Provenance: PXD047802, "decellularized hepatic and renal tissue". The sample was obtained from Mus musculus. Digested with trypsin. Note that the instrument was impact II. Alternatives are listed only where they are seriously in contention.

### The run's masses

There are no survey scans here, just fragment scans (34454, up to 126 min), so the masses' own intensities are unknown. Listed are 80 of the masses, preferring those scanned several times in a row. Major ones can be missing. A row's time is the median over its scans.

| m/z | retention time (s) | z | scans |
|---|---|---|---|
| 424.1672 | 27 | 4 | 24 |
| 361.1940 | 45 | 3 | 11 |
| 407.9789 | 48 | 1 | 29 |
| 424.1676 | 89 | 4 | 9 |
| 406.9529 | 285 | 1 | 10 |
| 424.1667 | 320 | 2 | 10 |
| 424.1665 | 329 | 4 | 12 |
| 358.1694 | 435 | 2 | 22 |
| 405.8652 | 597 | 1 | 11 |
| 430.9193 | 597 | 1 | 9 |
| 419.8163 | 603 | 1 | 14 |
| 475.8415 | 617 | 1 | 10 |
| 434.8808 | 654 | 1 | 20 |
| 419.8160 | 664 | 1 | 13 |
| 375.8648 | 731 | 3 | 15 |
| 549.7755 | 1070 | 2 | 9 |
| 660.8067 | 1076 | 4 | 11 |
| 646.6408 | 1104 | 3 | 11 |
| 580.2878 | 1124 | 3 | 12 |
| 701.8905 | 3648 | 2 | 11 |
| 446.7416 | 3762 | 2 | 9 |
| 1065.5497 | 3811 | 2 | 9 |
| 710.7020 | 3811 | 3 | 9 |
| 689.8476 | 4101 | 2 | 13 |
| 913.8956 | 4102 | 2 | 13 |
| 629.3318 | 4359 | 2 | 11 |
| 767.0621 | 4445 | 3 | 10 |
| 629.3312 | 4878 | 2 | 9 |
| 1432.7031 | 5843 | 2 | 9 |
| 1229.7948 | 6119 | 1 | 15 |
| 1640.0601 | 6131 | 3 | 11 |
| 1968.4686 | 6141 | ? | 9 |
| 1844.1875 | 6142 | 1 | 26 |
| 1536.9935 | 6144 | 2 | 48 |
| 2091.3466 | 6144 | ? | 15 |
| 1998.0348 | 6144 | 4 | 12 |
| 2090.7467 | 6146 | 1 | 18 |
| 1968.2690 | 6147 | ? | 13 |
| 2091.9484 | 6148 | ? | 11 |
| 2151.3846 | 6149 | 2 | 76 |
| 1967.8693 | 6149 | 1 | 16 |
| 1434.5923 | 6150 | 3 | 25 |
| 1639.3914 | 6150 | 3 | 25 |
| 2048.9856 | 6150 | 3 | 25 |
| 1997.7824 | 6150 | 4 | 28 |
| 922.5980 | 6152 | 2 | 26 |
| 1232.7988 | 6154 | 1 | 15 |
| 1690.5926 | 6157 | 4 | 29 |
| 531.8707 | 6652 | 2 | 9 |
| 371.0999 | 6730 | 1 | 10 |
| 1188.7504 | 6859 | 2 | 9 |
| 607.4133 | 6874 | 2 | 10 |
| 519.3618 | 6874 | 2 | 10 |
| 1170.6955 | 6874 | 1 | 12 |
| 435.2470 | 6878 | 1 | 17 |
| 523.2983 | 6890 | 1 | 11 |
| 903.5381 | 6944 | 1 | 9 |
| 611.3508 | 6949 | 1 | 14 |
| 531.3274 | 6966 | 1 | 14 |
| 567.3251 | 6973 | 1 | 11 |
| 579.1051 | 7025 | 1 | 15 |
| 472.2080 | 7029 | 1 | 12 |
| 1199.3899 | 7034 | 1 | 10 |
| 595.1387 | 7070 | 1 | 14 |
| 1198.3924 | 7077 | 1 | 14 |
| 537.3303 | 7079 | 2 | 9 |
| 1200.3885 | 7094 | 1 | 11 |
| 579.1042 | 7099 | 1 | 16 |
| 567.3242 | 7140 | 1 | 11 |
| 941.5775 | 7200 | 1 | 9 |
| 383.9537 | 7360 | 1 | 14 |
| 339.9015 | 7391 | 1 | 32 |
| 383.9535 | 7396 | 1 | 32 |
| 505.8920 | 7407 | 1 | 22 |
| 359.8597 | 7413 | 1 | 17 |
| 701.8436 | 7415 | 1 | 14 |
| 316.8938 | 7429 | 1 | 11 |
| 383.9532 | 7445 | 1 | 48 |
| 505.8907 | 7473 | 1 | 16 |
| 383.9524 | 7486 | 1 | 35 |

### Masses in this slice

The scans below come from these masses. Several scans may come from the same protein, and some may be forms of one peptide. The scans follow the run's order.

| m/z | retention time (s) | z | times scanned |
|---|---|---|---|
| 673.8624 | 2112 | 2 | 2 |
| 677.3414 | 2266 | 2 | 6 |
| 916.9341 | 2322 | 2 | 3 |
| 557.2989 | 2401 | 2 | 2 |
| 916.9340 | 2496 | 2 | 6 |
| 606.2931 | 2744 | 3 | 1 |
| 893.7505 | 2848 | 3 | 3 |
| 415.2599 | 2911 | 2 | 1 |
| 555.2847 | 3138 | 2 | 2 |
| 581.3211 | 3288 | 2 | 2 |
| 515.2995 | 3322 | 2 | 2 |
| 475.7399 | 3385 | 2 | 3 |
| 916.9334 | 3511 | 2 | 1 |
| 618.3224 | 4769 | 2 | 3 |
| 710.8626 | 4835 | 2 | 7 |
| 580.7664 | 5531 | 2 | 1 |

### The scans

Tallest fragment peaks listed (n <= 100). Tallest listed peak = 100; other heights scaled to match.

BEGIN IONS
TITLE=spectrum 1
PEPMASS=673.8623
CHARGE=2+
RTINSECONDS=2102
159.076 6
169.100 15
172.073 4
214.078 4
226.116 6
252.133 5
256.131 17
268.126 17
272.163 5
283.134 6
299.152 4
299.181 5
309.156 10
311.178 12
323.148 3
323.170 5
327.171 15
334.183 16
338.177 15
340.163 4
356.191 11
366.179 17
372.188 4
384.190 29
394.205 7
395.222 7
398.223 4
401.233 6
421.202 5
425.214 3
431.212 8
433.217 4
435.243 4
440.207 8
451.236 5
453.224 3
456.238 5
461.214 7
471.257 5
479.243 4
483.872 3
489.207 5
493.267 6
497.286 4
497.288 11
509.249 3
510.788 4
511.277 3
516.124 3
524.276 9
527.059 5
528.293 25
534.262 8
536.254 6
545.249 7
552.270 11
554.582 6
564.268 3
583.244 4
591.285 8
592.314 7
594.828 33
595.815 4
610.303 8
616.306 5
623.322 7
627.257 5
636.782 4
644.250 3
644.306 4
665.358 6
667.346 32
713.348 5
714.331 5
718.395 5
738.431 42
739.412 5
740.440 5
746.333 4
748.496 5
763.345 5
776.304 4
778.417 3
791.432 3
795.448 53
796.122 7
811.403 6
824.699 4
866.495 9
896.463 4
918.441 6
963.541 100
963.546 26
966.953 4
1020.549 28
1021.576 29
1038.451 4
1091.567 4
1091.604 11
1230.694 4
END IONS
Call: TGPAGPAGPIGPAGAR (high, 99%)
Protein: Collagen alpha-1(I) chain (Col1a1, P11087)
Marked peaks: 528.293 (y6), 738.431 (y8), 795.448 (y9), 398.223 (y9^2), 866.495 (y10), 963.541 (y11), 1020.549 (y12), 510.788 (y12^2), 1091.604 (y13), 594.828 (y14^2), 159.076 (b2), 256.131 (b3), 327.171 (b4), 384.190 (b5), 552.270 (b7), 778.417 (y9-17), 309.156 (b4-18), 366.179 (b5-18), 534.262 (b7-18), 591.285 (b8-18), 665.358 (p-17^2), 169.100 (PA internal), 451.236 (PAGPAG internal)

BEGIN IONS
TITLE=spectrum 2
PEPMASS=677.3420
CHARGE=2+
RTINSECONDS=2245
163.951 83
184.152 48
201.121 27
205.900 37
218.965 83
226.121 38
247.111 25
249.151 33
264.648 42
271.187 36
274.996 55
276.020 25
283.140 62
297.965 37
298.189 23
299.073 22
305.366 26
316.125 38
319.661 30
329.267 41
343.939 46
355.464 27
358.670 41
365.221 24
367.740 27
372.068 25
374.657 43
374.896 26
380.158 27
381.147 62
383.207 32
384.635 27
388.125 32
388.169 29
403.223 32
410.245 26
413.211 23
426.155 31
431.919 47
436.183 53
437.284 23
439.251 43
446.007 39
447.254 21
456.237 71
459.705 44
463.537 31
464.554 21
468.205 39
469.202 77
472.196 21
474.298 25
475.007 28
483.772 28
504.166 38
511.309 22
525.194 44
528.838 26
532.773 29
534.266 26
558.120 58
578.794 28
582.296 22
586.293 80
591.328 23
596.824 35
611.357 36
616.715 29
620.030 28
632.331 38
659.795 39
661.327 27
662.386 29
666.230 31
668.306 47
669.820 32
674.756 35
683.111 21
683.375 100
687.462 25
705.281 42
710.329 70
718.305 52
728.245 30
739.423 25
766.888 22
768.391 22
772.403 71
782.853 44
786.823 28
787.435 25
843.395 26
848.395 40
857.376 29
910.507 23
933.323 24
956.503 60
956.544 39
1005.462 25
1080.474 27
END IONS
Call: DGPQAISVEGPQR (fairly high, 90%)
Protein: Tenascin XB (Tnxb, A0A5F8MPH8)
Marked peaks: 586.293 (y5), 772.403 (y7), 956.503 (y9), 591.328 (y11^2), 469.202 (b5), 582.296 (b6), 768.391 (b8), 383.207 (y3-17), 380.158 (b4-18), 381.147 (b4-17)

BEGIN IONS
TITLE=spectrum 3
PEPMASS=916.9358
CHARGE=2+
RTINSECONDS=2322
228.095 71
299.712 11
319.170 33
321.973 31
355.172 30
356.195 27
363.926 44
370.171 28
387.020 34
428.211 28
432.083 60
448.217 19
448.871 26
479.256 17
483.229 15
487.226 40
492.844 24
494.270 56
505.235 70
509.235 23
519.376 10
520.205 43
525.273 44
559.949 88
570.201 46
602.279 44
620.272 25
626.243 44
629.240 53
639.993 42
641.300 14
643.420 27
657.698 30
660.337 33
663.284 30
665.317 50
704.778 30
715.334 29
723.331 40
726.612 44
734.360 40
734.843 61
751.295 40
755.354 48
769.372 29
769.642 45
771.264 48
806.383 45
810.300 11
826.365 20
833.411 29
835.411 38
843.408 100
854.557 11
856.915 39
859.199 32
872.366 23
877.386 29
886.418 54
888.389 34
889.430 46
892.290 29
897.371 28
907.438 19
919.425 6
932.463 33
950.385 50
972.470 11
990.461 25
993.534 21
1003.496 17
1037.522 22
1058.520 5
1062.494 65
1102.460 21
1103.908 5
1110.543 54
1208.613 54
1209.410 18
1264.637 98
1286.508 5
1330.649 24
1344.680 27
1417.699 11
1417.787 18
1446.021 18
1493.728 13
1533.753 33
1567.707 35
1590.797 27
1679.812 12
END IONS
Call: GPP(+15.99)GPM(+15.99)GPPGLAGPP(+15.99)GESGR (very low, 15%); or GPP(+15.99)GP(+15.99)MGPPGLAGPP(+15.99)GESGR (very low, 5%); or GP(+15.99)P(+15.99)GPMGPPGLAGPP(+15.99)GESGR (very low, 5%)
Protein: Collagen alpha-1(I) chain (Col1a1, P11087), if the peptide is right
Marked peaks, taking the likeliest candidate: 319.170 (y3), 448.217 (y4), 505.235 (y5), 715.334 (y7), 843.408 (y9), 1110.543 (y12), 1264.637 (y14), 877.386 (b10), 990.461 (b11), 487.226 (y5-18), 826.365 (y9-17), 972.470 (b11-18)

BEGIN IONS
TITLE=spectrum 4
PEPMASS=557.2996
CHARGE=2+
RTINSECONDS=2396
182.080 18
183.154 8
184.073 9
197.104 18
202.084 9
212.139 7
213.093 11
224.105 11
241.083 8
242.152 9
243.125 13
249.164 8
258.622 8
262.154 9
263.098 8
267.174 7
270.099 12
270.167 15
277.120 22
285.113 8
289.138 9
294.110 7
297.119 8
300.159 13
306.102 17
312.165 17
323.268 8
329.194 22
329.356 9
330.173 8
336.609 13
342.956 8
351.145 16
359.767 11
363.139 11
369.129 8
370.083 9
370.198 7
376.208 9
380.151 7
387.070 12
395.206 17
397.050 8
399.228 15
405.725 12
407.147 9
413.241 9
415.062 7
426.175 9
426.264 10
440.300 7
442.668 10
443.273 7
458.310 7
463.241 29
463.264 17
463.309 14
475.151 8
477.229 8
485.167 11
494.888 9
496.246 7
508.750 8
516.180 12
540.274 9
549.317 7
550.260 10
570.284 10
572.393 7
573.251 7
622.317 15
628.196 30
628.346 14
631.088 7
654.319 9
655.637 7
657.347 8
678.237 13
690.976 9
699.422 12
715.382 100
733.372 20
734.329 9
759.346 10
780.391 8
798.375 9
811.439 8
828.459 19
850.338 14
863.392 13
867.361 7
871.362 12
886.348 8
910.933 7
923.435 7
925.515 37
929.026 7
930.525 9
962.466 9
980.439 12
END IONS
Call: STPISGLEPGR (high, 99%)
Protein: Tenascin XB (Tnxb, A0A5F8MPH8)
Marked peaks: 329.194 (y3), 628.346 (y6), 715.382 (y7), 828.459 (y8), 925.515 (y9), 463.264 (y9^2), 399.228 (b4), 312.165 (y3-17), 811.439 (y8-17), 405.725 (y8-18^2), 300.159 (GLE internal)

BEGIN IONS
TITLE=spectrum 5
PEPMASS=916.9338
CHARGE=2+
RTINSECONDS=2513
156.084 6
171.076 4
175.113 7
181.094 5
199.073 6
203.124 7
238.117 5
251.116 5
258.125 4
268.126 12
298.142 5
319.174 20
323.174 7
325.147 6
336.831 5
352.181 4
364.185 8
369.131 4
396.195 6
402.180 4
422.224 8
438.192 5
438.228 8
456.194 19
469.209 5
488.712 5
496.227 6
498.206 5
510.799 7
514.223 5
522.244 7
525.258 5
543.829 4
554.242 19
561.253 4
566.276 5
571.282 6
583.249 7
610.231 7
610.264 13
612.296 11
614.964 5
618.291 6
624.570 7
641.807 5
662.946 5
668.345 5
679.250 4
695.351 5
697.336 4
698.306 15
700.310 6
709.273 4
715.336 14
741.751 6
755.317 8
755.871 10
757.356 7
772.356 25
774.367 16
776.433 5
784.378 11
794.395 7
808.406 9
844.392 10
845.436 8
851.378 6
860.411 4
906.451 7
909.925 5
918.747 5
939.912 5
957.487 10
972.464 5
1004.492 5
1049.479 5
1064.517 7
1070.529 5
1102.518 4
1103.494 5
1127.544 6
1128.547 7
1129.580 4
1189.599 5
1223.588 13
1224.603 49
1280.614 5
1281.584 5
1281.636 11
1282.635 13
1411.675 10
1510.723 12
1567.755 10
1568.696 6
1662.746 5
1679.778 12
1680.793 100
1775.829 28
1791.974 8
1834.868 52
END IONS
Call: GPP(+15.99)GPMGPP(+15.99)GLAGPP(+15.99)GESGR (low, 50%); or GP(+15.99)PGPMGPP(+15.99)GLAGPP(+15.99)GESGR (very low, 15%)
Protein: Collagen alpha-1(I) chain (Col1a1, P11087), if the peptide is right
Marked peaks, taking the likeliest candidate: 319.174 (y3), 618.291 (y6), 715.336 (y7), 772.356 (y8), 1223.588 (y13), 612.296 (y13^2), 1280.614 (y14), 1411.675 (y15), 1775.829 (y19), 268.126 (b3), 325.147 (b4), 610.264 (b7), 697.336 (y7-18), 698.306 (y7-17), 755.317 (y8-17), 774.367 (y17-18^2), 972.464 (b11-18)

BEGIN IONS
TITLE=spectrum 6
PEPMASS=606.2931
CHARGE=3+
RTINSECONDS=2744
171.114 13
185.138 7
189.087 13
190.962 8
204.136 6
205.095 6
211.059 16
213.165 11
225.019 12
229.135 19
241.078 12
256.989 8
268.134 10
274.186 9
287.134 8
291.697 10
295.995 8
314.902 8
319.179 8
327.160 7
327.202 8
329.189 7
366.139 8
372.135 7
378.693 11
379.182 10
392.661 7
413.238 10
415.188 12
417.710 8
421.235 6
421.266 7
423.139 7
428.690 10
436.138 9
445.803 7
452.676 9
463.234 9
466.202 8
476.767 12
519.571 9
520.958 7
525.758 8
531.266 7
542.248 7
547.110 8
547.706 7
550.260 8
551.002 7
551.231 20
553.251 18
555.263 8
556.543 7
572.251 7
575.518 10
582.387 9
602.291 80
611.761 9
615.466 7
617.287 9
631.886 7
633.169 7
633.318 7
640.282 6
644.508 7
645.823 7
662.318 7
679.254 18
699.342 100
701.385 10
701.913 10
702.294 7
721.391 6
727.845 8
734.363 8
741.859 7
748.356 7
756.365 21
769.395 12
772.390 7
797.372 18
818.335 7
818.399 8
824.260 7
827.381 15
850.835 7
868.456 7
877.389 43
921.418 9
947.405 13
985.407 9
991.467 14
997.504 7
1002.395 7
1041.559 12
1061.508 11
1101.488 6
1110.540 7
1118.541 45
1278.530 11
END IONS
Call: GPP(+15.99)GPMGPP(+15.99)GLAGPPGESGR (very low, 25%)
Protein: Collagen alpha-1(I) chain (Col1a1, P11087), if the peptide is right
Marked peaks: 319.179 (y3), 602.291 (y6), 699.342 (y7), 756.365 (y8), 378.693 (y8^2), 997.504 (y11), 1110.540 (y12), 268.134 (b3), 553.251 (b6), 877.389 (b10), 1061.508 (b12), 1118.541 (b13)

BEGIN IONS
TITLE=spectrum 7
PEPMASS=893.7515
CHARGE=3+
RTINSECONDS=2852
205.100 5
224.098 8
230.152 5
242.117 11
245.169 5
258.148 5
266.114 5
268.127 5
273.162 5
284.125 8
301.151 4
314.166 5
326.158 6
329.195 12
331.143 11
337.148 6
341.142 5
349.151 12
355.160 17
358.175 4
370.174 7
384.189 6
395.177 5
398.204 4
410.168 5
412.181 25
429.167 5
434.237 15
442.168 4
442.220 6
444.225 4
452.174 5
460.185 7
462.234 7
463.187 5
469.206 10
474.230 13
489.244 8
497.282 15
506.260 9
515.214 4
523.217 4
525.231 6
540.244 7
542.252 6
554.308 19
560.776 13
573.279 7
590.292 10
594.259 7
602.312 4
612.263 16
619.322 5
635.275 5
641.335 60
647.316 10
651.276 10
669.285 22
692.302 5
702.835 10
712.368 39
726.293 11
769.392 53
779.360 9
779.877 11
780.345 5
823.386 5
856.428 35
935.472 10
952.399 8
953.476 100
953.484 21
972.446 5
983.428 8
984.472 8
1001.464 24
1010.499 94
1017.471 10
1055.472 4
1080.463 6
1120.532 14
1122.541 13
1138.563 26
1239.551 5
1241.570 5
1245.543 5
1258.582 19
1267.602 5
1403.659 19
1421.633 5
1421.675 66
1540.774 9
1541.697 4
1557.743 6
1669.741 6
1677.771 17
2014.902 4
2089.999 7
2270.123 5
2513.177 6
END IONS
Call: GFSGLQGPP(+15.99)GSP(+15.99)GSPGEQGPSGASGPAGPR (medium, 70%)
Protein: Collagen alpha-1(I) chain (Col1a1, P11087), if the peptide is right
Marked peaks: 329.195 (y3), 497.282 (y5), 554.308 (y6), 641.335 (y7), 712.368 (y8), 769.392 (y9), 856.428 (y10), 953.476 (y11), 1010.499 (y12), 1138.563 (y13), 1267.602 (y14), 1421.675 (y16), 205.100 (b2), 349.151 (b4), 462.234 (b5), 590.292 (b6), 647.316 (b7), 1001.464 (b11), 1258.582 (b14), 1541.697 (b17), 1669.741 (b18), 935.472 (y11-18), 1120.532 (y13-18), 560.776 (y13-18^2), 1403.659 (y16-18), 702.835 (y16-17^2), 2014.902 (y23-18), 331.143 (b4-18), 444.225 (b5-18), 434.237 (a5), 619.322 (a7), 266.114 (PGE-18 internal), 268.127 (GPP(+15.99) internal), 284.125 (PGE internal), 355.160 (PP(+15.99)GS internal), 370.174 (QGPS internal), 412.181 (PGEQ internal), 469.206 (PGEQG internal), 525.231 (PP(+15.99)GSP(+15.99)G internal)

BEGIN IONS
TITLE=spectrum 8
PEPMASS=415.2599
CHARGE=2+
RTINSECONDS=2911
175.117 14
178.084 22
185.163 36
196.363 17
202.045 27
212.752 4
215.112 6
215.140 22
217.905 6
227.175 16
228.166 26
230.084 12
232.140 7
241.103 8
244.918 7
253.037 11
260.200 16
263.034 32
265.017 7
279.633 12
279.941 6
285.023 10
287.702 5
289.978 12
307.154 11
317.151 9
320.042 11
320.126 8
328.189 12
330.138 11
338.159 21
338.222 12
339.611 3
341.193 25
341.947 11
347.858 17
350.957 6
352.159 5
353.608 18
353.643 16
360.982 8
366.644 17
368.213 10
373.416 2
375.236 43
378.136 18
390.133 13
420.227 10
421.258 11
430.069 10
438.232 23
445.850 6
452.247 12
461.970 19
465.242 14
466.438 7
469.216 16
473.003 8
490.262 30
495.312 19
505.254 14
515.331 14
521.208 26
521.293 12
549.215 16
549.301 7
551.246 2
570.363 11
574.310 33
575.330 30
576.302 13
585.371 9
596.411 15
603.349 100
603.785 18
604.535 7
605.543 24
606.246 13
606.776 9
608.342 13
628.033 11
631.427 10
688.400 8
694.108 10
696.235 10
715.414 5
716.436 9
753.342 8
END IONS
Call: LIIDVTR (medium, 65%); or LLIDSLR (very low, 35%)
Protein: Ras GTPase-activating-like protein IQGAP2 (Iqgap2, Q3UQ44), if the peptide is right
Marked peaks, taking the likeliest candidate: 175.117 (y1), 375.236 (y3), 490.262 (y4), 603.349 (y5), 716.436 (y6), 227.175 (b2)

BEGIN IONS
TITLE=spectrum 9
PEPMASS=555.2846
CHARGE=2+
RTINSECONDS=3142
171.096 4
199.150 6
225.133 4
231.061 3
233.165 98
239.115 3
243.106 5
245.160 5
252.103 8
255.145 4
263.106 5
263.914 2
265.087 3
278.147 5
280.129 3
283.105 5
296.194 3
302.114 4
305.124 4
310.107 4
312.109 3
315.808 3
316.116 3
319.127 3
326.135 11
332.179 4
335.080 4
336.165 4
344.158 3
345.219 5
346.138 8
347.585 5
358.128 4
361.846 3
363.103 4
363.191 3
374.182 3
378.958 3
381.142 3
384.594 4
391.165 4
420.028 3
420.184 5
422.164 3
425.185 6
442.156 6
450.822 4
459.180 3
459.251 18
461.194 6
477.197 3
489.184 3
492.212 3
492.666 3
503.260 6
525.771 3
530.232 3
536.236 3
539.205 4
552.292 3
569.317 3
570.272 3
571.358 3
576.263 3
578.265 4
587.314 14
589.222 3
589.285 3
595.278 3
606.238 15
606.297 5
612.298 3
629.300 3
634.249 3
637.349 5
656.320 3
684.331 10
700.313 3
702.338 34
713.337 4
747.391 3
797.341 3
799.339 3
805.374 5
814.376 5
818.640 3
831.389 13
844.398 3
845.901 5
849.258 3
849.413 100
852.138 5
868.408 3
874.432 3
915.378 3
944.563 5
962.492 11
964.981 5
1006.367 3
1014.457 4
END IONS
Call: FLFQNPDTK (fairly high, 85%)
Protein: Gamma-1-syntrophin (Sntg1, Q925E1)
Marked peaks: 363.191 (y3), 702.338 (y6), 849.413 (y7), 962.492 (y8), 747.391 (b6), 684.331 (y6-18), 831.389 (y7-18), 844.398 (b7-18), 233.165 (a2), 503.260 (LFQN internal)

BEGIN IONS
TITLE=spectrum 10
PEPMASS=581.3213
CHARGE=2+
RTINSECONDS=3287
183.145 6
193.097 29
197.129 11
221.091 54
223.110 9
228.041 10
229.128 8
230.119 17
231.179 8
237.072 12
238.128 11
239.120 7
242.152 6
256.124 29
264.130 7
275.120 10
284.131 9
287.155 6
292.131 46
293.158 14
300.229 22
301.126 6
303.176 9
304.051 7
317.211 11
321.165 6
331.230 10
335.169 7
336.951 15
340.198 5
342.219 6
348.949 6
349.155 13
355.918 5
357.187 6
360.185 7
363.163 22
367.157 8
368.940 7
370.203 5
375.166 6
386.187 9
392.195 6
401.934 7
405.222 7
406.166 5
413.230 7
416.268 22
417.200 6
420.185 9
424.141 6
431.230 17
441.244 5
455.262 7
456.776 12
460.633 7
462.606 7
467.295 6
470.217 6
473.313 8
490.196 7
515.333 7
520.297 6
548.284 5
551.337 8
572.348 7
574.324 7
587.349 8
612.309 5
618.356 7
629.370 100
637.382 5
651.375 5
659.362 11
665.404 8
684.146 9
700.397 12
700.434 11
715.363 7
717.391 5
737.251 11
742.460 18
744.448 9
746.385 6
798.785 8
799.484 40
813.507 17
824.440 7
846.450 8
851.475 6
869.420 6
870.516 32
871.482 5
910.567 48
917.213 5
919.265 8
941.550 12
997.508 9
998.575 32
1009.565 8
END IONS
Call: YGAAGLGGVLGAR (fairly high, 90%)
Marked peaks: 303.176 (y3), 416.268 (y4), 515.333 (y5), 572.348 (y6), 629.370 (y7), 742.460 (y8), 799.484 (y9), 870.516 (y10), 941.550 (y11), 998.575 (y12), 221.091 (b2), 292.131 (b3), 363.163 (b4), 420.185 (b5), 746.385 (b9), 229.128 (y2-17), 193.097 (a2), 264.130 (a3), 335.169 (a4), 392.195 (a5), 242.152 (AGL internal)

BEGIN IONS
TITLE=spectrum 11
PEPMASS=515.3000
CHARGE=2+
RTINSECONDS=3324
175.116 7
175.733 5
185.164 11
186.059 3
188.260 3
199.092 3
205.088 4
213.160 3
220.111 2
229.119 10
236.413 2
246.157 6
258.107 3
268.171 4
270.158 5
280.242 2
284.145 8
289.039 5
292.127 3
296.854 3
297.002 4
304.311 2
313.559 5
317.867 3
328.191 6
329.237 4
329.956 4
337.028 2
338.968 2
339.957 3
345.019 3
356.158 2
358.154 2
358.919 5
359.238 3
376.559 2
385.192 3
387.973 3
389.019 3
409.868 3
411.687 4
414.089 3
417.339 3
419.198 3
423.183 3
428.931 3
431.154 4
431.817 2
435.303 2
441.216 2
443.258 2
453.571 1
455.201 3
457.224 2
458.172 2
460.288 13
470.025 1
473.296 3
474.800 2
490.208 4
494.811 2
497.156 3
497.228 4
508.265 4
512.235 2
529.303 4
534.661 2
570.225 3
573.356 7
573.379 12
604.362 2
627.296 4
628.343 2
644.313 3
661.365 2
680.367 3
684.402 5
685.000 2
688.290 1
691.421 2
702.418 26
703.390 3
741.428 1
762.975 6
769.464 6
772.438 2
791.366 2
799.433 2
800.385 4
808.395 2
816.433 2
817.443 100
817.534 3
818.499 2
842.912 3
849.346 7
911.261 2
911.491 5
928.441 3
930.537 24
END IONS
Call: VLDELTLAR (high, 99%)
Protein: Keratin, type I cytoskeletal 42 (Krt42, Q6IFX2) (or a close relative)
Marked peaks: 175.116 (y1), 246.157 (y2), 359.238 (y3), 460.288 (y4), 573.379 (y5), 702.418 (y6), 817.443 (y7), 930.537 (y8), 213.160 (b2), 328.191 (b3), 457.224 (b4), 443.258 (y4-17), 684.402 (y6-18), 799.433 (y7-18), 185.164 (a2), 229.119 (LD internal)

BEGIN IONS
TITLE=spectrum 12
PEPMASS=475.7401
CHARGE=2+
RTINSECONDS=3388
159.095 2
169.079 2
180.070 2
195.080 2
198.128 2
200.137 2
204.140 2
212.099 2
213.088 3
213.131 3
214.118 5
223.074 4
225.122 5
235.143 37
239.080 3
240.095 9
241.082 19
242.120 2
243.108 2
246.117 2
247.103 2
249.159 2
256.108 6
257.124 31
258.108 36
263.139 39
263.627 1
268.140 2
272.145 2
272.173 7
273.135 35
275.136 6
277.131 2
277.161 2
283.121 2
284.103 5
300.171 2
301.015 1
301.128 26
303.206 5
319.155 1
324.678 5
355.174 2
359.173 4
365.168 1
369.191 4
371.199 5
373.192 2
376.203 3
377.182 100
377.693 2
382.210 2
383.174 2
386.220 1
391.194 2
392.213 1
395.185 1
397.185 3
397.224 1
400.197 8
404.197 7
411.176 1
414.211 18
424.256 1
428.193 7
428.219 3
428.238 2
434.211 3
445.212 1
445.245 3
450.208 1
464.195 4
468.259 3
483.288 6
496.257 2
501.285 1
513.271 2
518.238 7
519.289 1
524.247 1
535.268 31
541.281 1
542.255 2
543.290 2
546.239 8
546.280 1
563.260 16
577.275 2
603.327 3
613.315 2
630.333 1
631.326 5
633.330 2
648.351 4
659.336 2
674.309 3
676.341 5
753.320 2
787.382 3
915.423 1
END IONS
Call: YVNWIQQ (low, 55%)
Protein: Trypsin (P00761, Sus scrofa), a common contaminant, if the peptide is right
Marked peaks: 275.136 (y2), 263.139 (b2), 377.182 (b3), 563.260 (b4), 676.341 (b5), 257.124 (y2-18), 258.108 (y2-17), 371.199 (y3-17), 359.173 (b3-18), 546.239 (b4-17), 787.382 (b6-17), 235.143 (a2), 535.268 (a4), 648.351 (a5), 214.118 (VN internal), 272.173 (WI-28 internal), 273.135 (NW-28 internal), 300.171 (WI internal), 301.128 (NW internal), 400.197 (VNW internal), 414.211 (NWI internal)

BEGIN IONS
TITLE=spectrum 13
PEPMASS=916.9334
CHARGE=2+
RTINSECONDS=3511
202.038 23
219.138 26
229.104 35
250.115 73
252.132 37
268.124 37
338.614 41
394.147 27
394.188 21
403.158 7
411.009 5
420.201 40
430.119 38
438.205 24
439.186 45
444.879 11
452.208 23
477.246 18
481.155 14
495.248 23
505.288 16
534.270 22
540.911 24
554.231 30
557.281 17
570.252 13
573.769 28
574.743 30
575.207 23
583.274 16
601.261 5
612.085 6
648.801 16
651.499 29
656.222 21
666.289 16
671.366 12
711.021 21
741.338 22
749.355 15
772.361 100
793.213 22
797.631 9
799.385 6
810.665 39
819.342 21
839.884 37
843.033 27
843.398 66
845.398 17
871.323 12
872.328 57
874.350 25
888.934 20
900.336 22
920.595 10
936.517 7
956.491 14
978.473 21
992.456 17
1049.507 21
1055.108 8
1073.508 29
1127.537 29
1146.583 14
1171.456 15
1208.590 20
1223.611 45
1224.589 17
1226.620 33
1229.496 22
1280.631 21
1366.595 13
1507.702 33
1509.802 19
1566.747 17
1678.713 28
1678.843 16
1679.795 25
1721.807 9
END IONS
Call: GPP(+15.99)GPMGPP(+15.99)GLAGPP(+15.99)GESGR (very low, 30%); or GPPGPM(+15.99)GPP(+15.99)GLAGPP(+15.99)GESGR (very low, 5%)
Protein: Collagen alpha-1(I) chain (Col1a1, P11087), if the peptide is right
Marked peaks, taking the likeliest candidate: 772.361 (y8), 843.398 (y9), 956.491 (y10), 1223.611 (y13), 1280.631 (y14), 839.884 (y18^2), 268.124 (b3), 601.261 (y6-17), 250.115 (b3-18)

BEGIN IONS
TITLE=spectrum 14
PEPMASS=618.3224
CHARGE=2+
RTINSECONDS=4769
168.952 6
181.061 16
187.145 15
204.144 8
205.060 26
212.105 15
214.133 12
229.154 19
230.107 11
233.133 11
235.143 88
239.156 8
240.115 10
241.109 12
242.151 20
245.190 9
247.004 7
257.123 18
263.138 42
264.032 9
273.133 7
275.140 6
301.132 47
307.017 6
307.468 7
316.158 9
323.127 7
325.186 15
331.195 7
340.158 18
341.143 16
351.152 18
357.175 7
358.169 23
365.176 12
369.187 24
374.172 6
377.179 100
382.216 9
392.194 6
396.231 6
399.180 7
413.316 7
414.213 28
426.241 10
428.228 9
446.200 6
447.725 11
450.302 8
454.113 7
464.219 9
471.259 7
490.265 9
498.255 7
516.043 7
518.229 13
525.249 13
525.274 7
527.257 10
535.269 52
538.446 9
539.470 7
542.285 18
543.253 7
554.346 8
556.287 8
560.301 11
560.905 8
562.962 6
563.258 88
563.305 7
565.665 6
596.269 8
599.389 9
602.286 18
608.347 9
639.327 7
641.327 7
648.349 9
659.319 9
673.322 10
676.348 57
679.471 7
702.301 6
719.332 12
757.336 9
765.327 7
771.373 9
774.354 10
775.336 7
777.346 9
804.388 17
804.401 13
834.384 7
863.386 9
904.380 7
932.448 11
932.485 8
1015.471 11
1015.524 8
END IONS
Call: YVNWIQQTIA (high, 98%)
Protein: Trypsin (P00761, Sus scrofa), a common contaminant
Marked peaks: 560.301 (y5), 263.138 (b2), 377.179 (b3), 563.258 (b4), 676.348 (b5), 804.401 (b6), 542.285 (y5-18), 659.319 (b5-17), 235.143 (a2), 648.349 (a5), 340.158 (QQT-18 internal), 358.169 (QQT internal), 414.213 (NWI internal), 428.228 (WIQ internal), 556.287 (WIQQ internal)

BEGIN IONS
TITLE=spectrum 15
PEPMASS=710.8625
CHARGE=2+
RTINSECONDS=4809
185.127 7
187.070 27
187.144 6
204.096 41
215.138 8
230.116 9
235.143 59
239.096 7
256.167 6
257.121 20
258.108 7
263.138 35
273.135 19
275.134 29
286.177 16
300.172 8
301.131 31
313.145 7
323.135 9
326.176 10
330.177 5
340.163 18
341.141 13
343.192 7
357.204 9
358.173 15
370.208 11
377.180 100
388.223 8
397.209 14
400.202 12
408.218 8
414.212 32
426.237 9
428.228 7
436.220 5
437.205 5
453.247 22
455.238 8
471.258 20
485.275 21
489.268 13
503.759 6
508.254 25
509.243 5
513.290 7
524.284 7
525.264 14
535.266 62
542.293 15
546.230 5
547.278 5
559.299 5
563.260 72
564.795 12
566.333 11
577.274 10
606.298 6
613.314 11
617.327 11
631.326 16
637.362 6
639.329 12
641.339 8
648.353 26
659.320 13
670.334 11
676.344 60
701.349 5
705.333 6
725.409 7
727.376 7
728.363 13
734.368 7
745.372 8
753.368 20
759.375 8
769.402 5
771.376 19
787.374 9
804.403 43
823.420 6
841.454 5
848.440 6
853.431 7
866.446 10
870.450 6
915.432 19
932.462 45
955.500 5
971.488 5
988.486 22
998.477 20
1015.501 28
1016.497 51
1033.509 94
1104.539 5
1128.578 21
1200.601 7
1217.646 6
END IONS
Relative to scan 14, this peptide measures about 185.08 Da heavier. Recurring here: scan 14's b2, b3, b4, b5 and b6. Shifted by that mass: scan 14's y5 to 745.372 (y7 here).
Call: YVNWIQQTIAAN (high, 99%)
Protein: Trypsin (P00761, Sus scrofa), a common contaminant
Marked peaks: 204.096 (y2), 275.134 (y3), 388.223 (y4), 489.268 (y5), 617.327 (y6), 745.372 (y7), 263.138 (b2), 377.180 (b3), 563.260 (b4), 676.344 (b5), 804.403 (b6), 932.462 (b7), 1033.509 (b8), 1217.646 (b10), 187.070 (y2-17), 258.108 (y3-17), 370.208 (y4-18), 471.258 (y5-18), 727.376 (y7-18), 728.363 (y7-17), 841.454 (y8-17), 546.230 (b4-17), 659.320 (b5-17), 787.374 (b6-17), 915.432 (b7-17), 1015.501 (b8-18), 1016.497 (b8-17), 1128.578 (b9-18), 1200.601 (b10-17), 235.143 (a2), 535.266 (a4), 648.353 (a5), 185.127 (IA internal), 187.144 (TI-28 internal), 215.138 (TI internal), 256.167 (IAA internal), 273.135 (NW-28 internal), 286.177 (TIA internal), 300.172 (WI internal), 301.131 (NW internal), 340.163 (QQT-18 internal), 358.173 (QQT internal), 414.212 (NWI internal), 428.228 (WIQ internal)

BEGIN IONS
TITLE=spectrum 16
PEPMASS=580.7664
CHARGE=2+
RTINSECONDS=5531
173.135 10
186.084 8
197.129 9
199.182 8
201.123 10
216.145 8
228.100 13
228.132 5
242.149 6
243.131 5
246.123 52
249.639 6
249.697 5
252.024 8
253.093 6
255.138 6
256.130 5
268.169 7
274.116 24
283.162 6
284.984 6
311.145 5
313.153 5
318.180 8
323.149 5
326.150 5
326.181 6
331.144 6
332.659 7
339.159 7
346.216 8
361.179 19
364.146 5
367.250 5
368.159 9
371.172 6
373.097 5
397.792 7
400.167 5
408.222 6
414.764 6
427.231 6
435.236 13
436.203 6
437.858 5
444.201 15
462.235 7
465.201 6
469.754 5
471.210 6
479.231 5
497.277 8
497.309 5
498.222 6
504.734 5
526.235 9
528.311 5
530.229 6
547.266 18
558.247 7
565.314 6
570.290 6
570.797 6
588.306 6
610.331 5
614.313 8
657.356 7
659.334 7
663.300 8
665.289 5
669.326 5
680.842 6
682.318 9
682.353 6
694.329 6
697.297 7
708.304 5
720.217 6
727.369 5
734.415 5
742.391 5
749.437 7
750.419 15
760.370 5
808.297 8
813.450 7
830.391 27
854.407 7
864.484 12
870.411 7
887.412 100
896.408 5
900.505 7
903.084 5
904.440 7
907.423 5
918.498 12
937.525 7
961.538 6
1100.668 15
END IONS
Call: SWGPWWGER (fairly high, 95%)
Protein: Tubulointerstitial nephritis antigen-like (Tinagl1, Q99JR5)
Marked peaks: 361.179 (y3), 547.266 (y4), 830.391 (y6), 887.412 (y7), 274.116 (b2), 331.144 (b3), 530.229 (y4-17), 246.123 (a2)

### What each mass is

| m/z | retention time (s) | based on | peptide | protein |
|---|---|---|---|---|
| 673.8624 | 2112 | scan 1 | TGPAGPAGPIGPAGAR | Col1a1 |
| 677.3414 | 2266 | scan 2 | DGPQAISVEGPQR | Tnxb |
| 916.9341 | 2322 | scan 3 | GPP(+15.99)GPM(+15.99)GPPGLAGPP(+15.99)GESGR (only a guess) | Col1a1, if the peptide is right |
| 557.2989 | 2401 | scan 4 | STPISGLEPGR | Tnxb |
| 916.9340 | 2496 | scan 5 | GPP(+15.99)GPMGPP(+15.99)GLAGPP(+15.99)GESGR (uncertain) | Col1a1, if the peptide is right |
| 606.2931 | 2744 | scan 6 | GPP(+15.99)GPMGPP(+15.99)GLAGPPGESGR (only a guess) | Col1a1, if the peptide is right |
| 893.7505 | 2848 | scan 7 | GFSGLQGPP(+15.99)GSP(+15.99)GSPGEQGPSGASGPAGPR (uncertain) | Col1a1, if the peptide is right |
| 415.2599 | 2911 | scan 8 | LIIDVTR (uncertain) | Iqgap2, if the peptide is right |
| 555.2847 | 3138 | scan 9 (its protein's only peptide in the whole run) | FLFQNPDTK | Sntg1 (rests on one peptide) |
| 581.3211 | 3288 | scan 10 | YGAAGLGGVLGAR | - |
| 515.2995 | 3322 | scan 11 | VLDELTLAR | Krt42 (or a close relative) |
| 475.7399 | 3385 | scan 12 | YVNWIQQ (uncertain) | Trypsin (P00761) of Sus scrofa, a contaminant, if the peptide is right |
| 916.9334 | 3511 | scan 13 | GPP(+15.99)GPMGPP(+15.99)GLAGPP(+15.99)GESGR (only a guess) | Col1a1, if the peptide is right |
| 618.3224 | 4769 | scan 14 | YVNWIQQTIA | Trypsin (P00761) of Sus scrofa, a contaminant |
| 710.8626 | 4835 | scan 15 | YVNWIQQTIAAN | Trypsin (P00761) of Sus scrofa, a contaminant |
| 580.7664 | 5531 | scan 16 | SWGPWWGER | Tinagl1 |

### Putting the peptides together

- Scans 2 and 4: 2 peptides of Tenascin XB (Tnxb, A0A5F8MPH8). These scans cover residues 1329-1352 of its 4356 residues.
- Scans 14 and 15: 2 peptides of Trypsin (P00761, Sus scrofa), a common contaminant. These scans cover residues 220-231 of its 231 residues. Scan 12 may belong here too.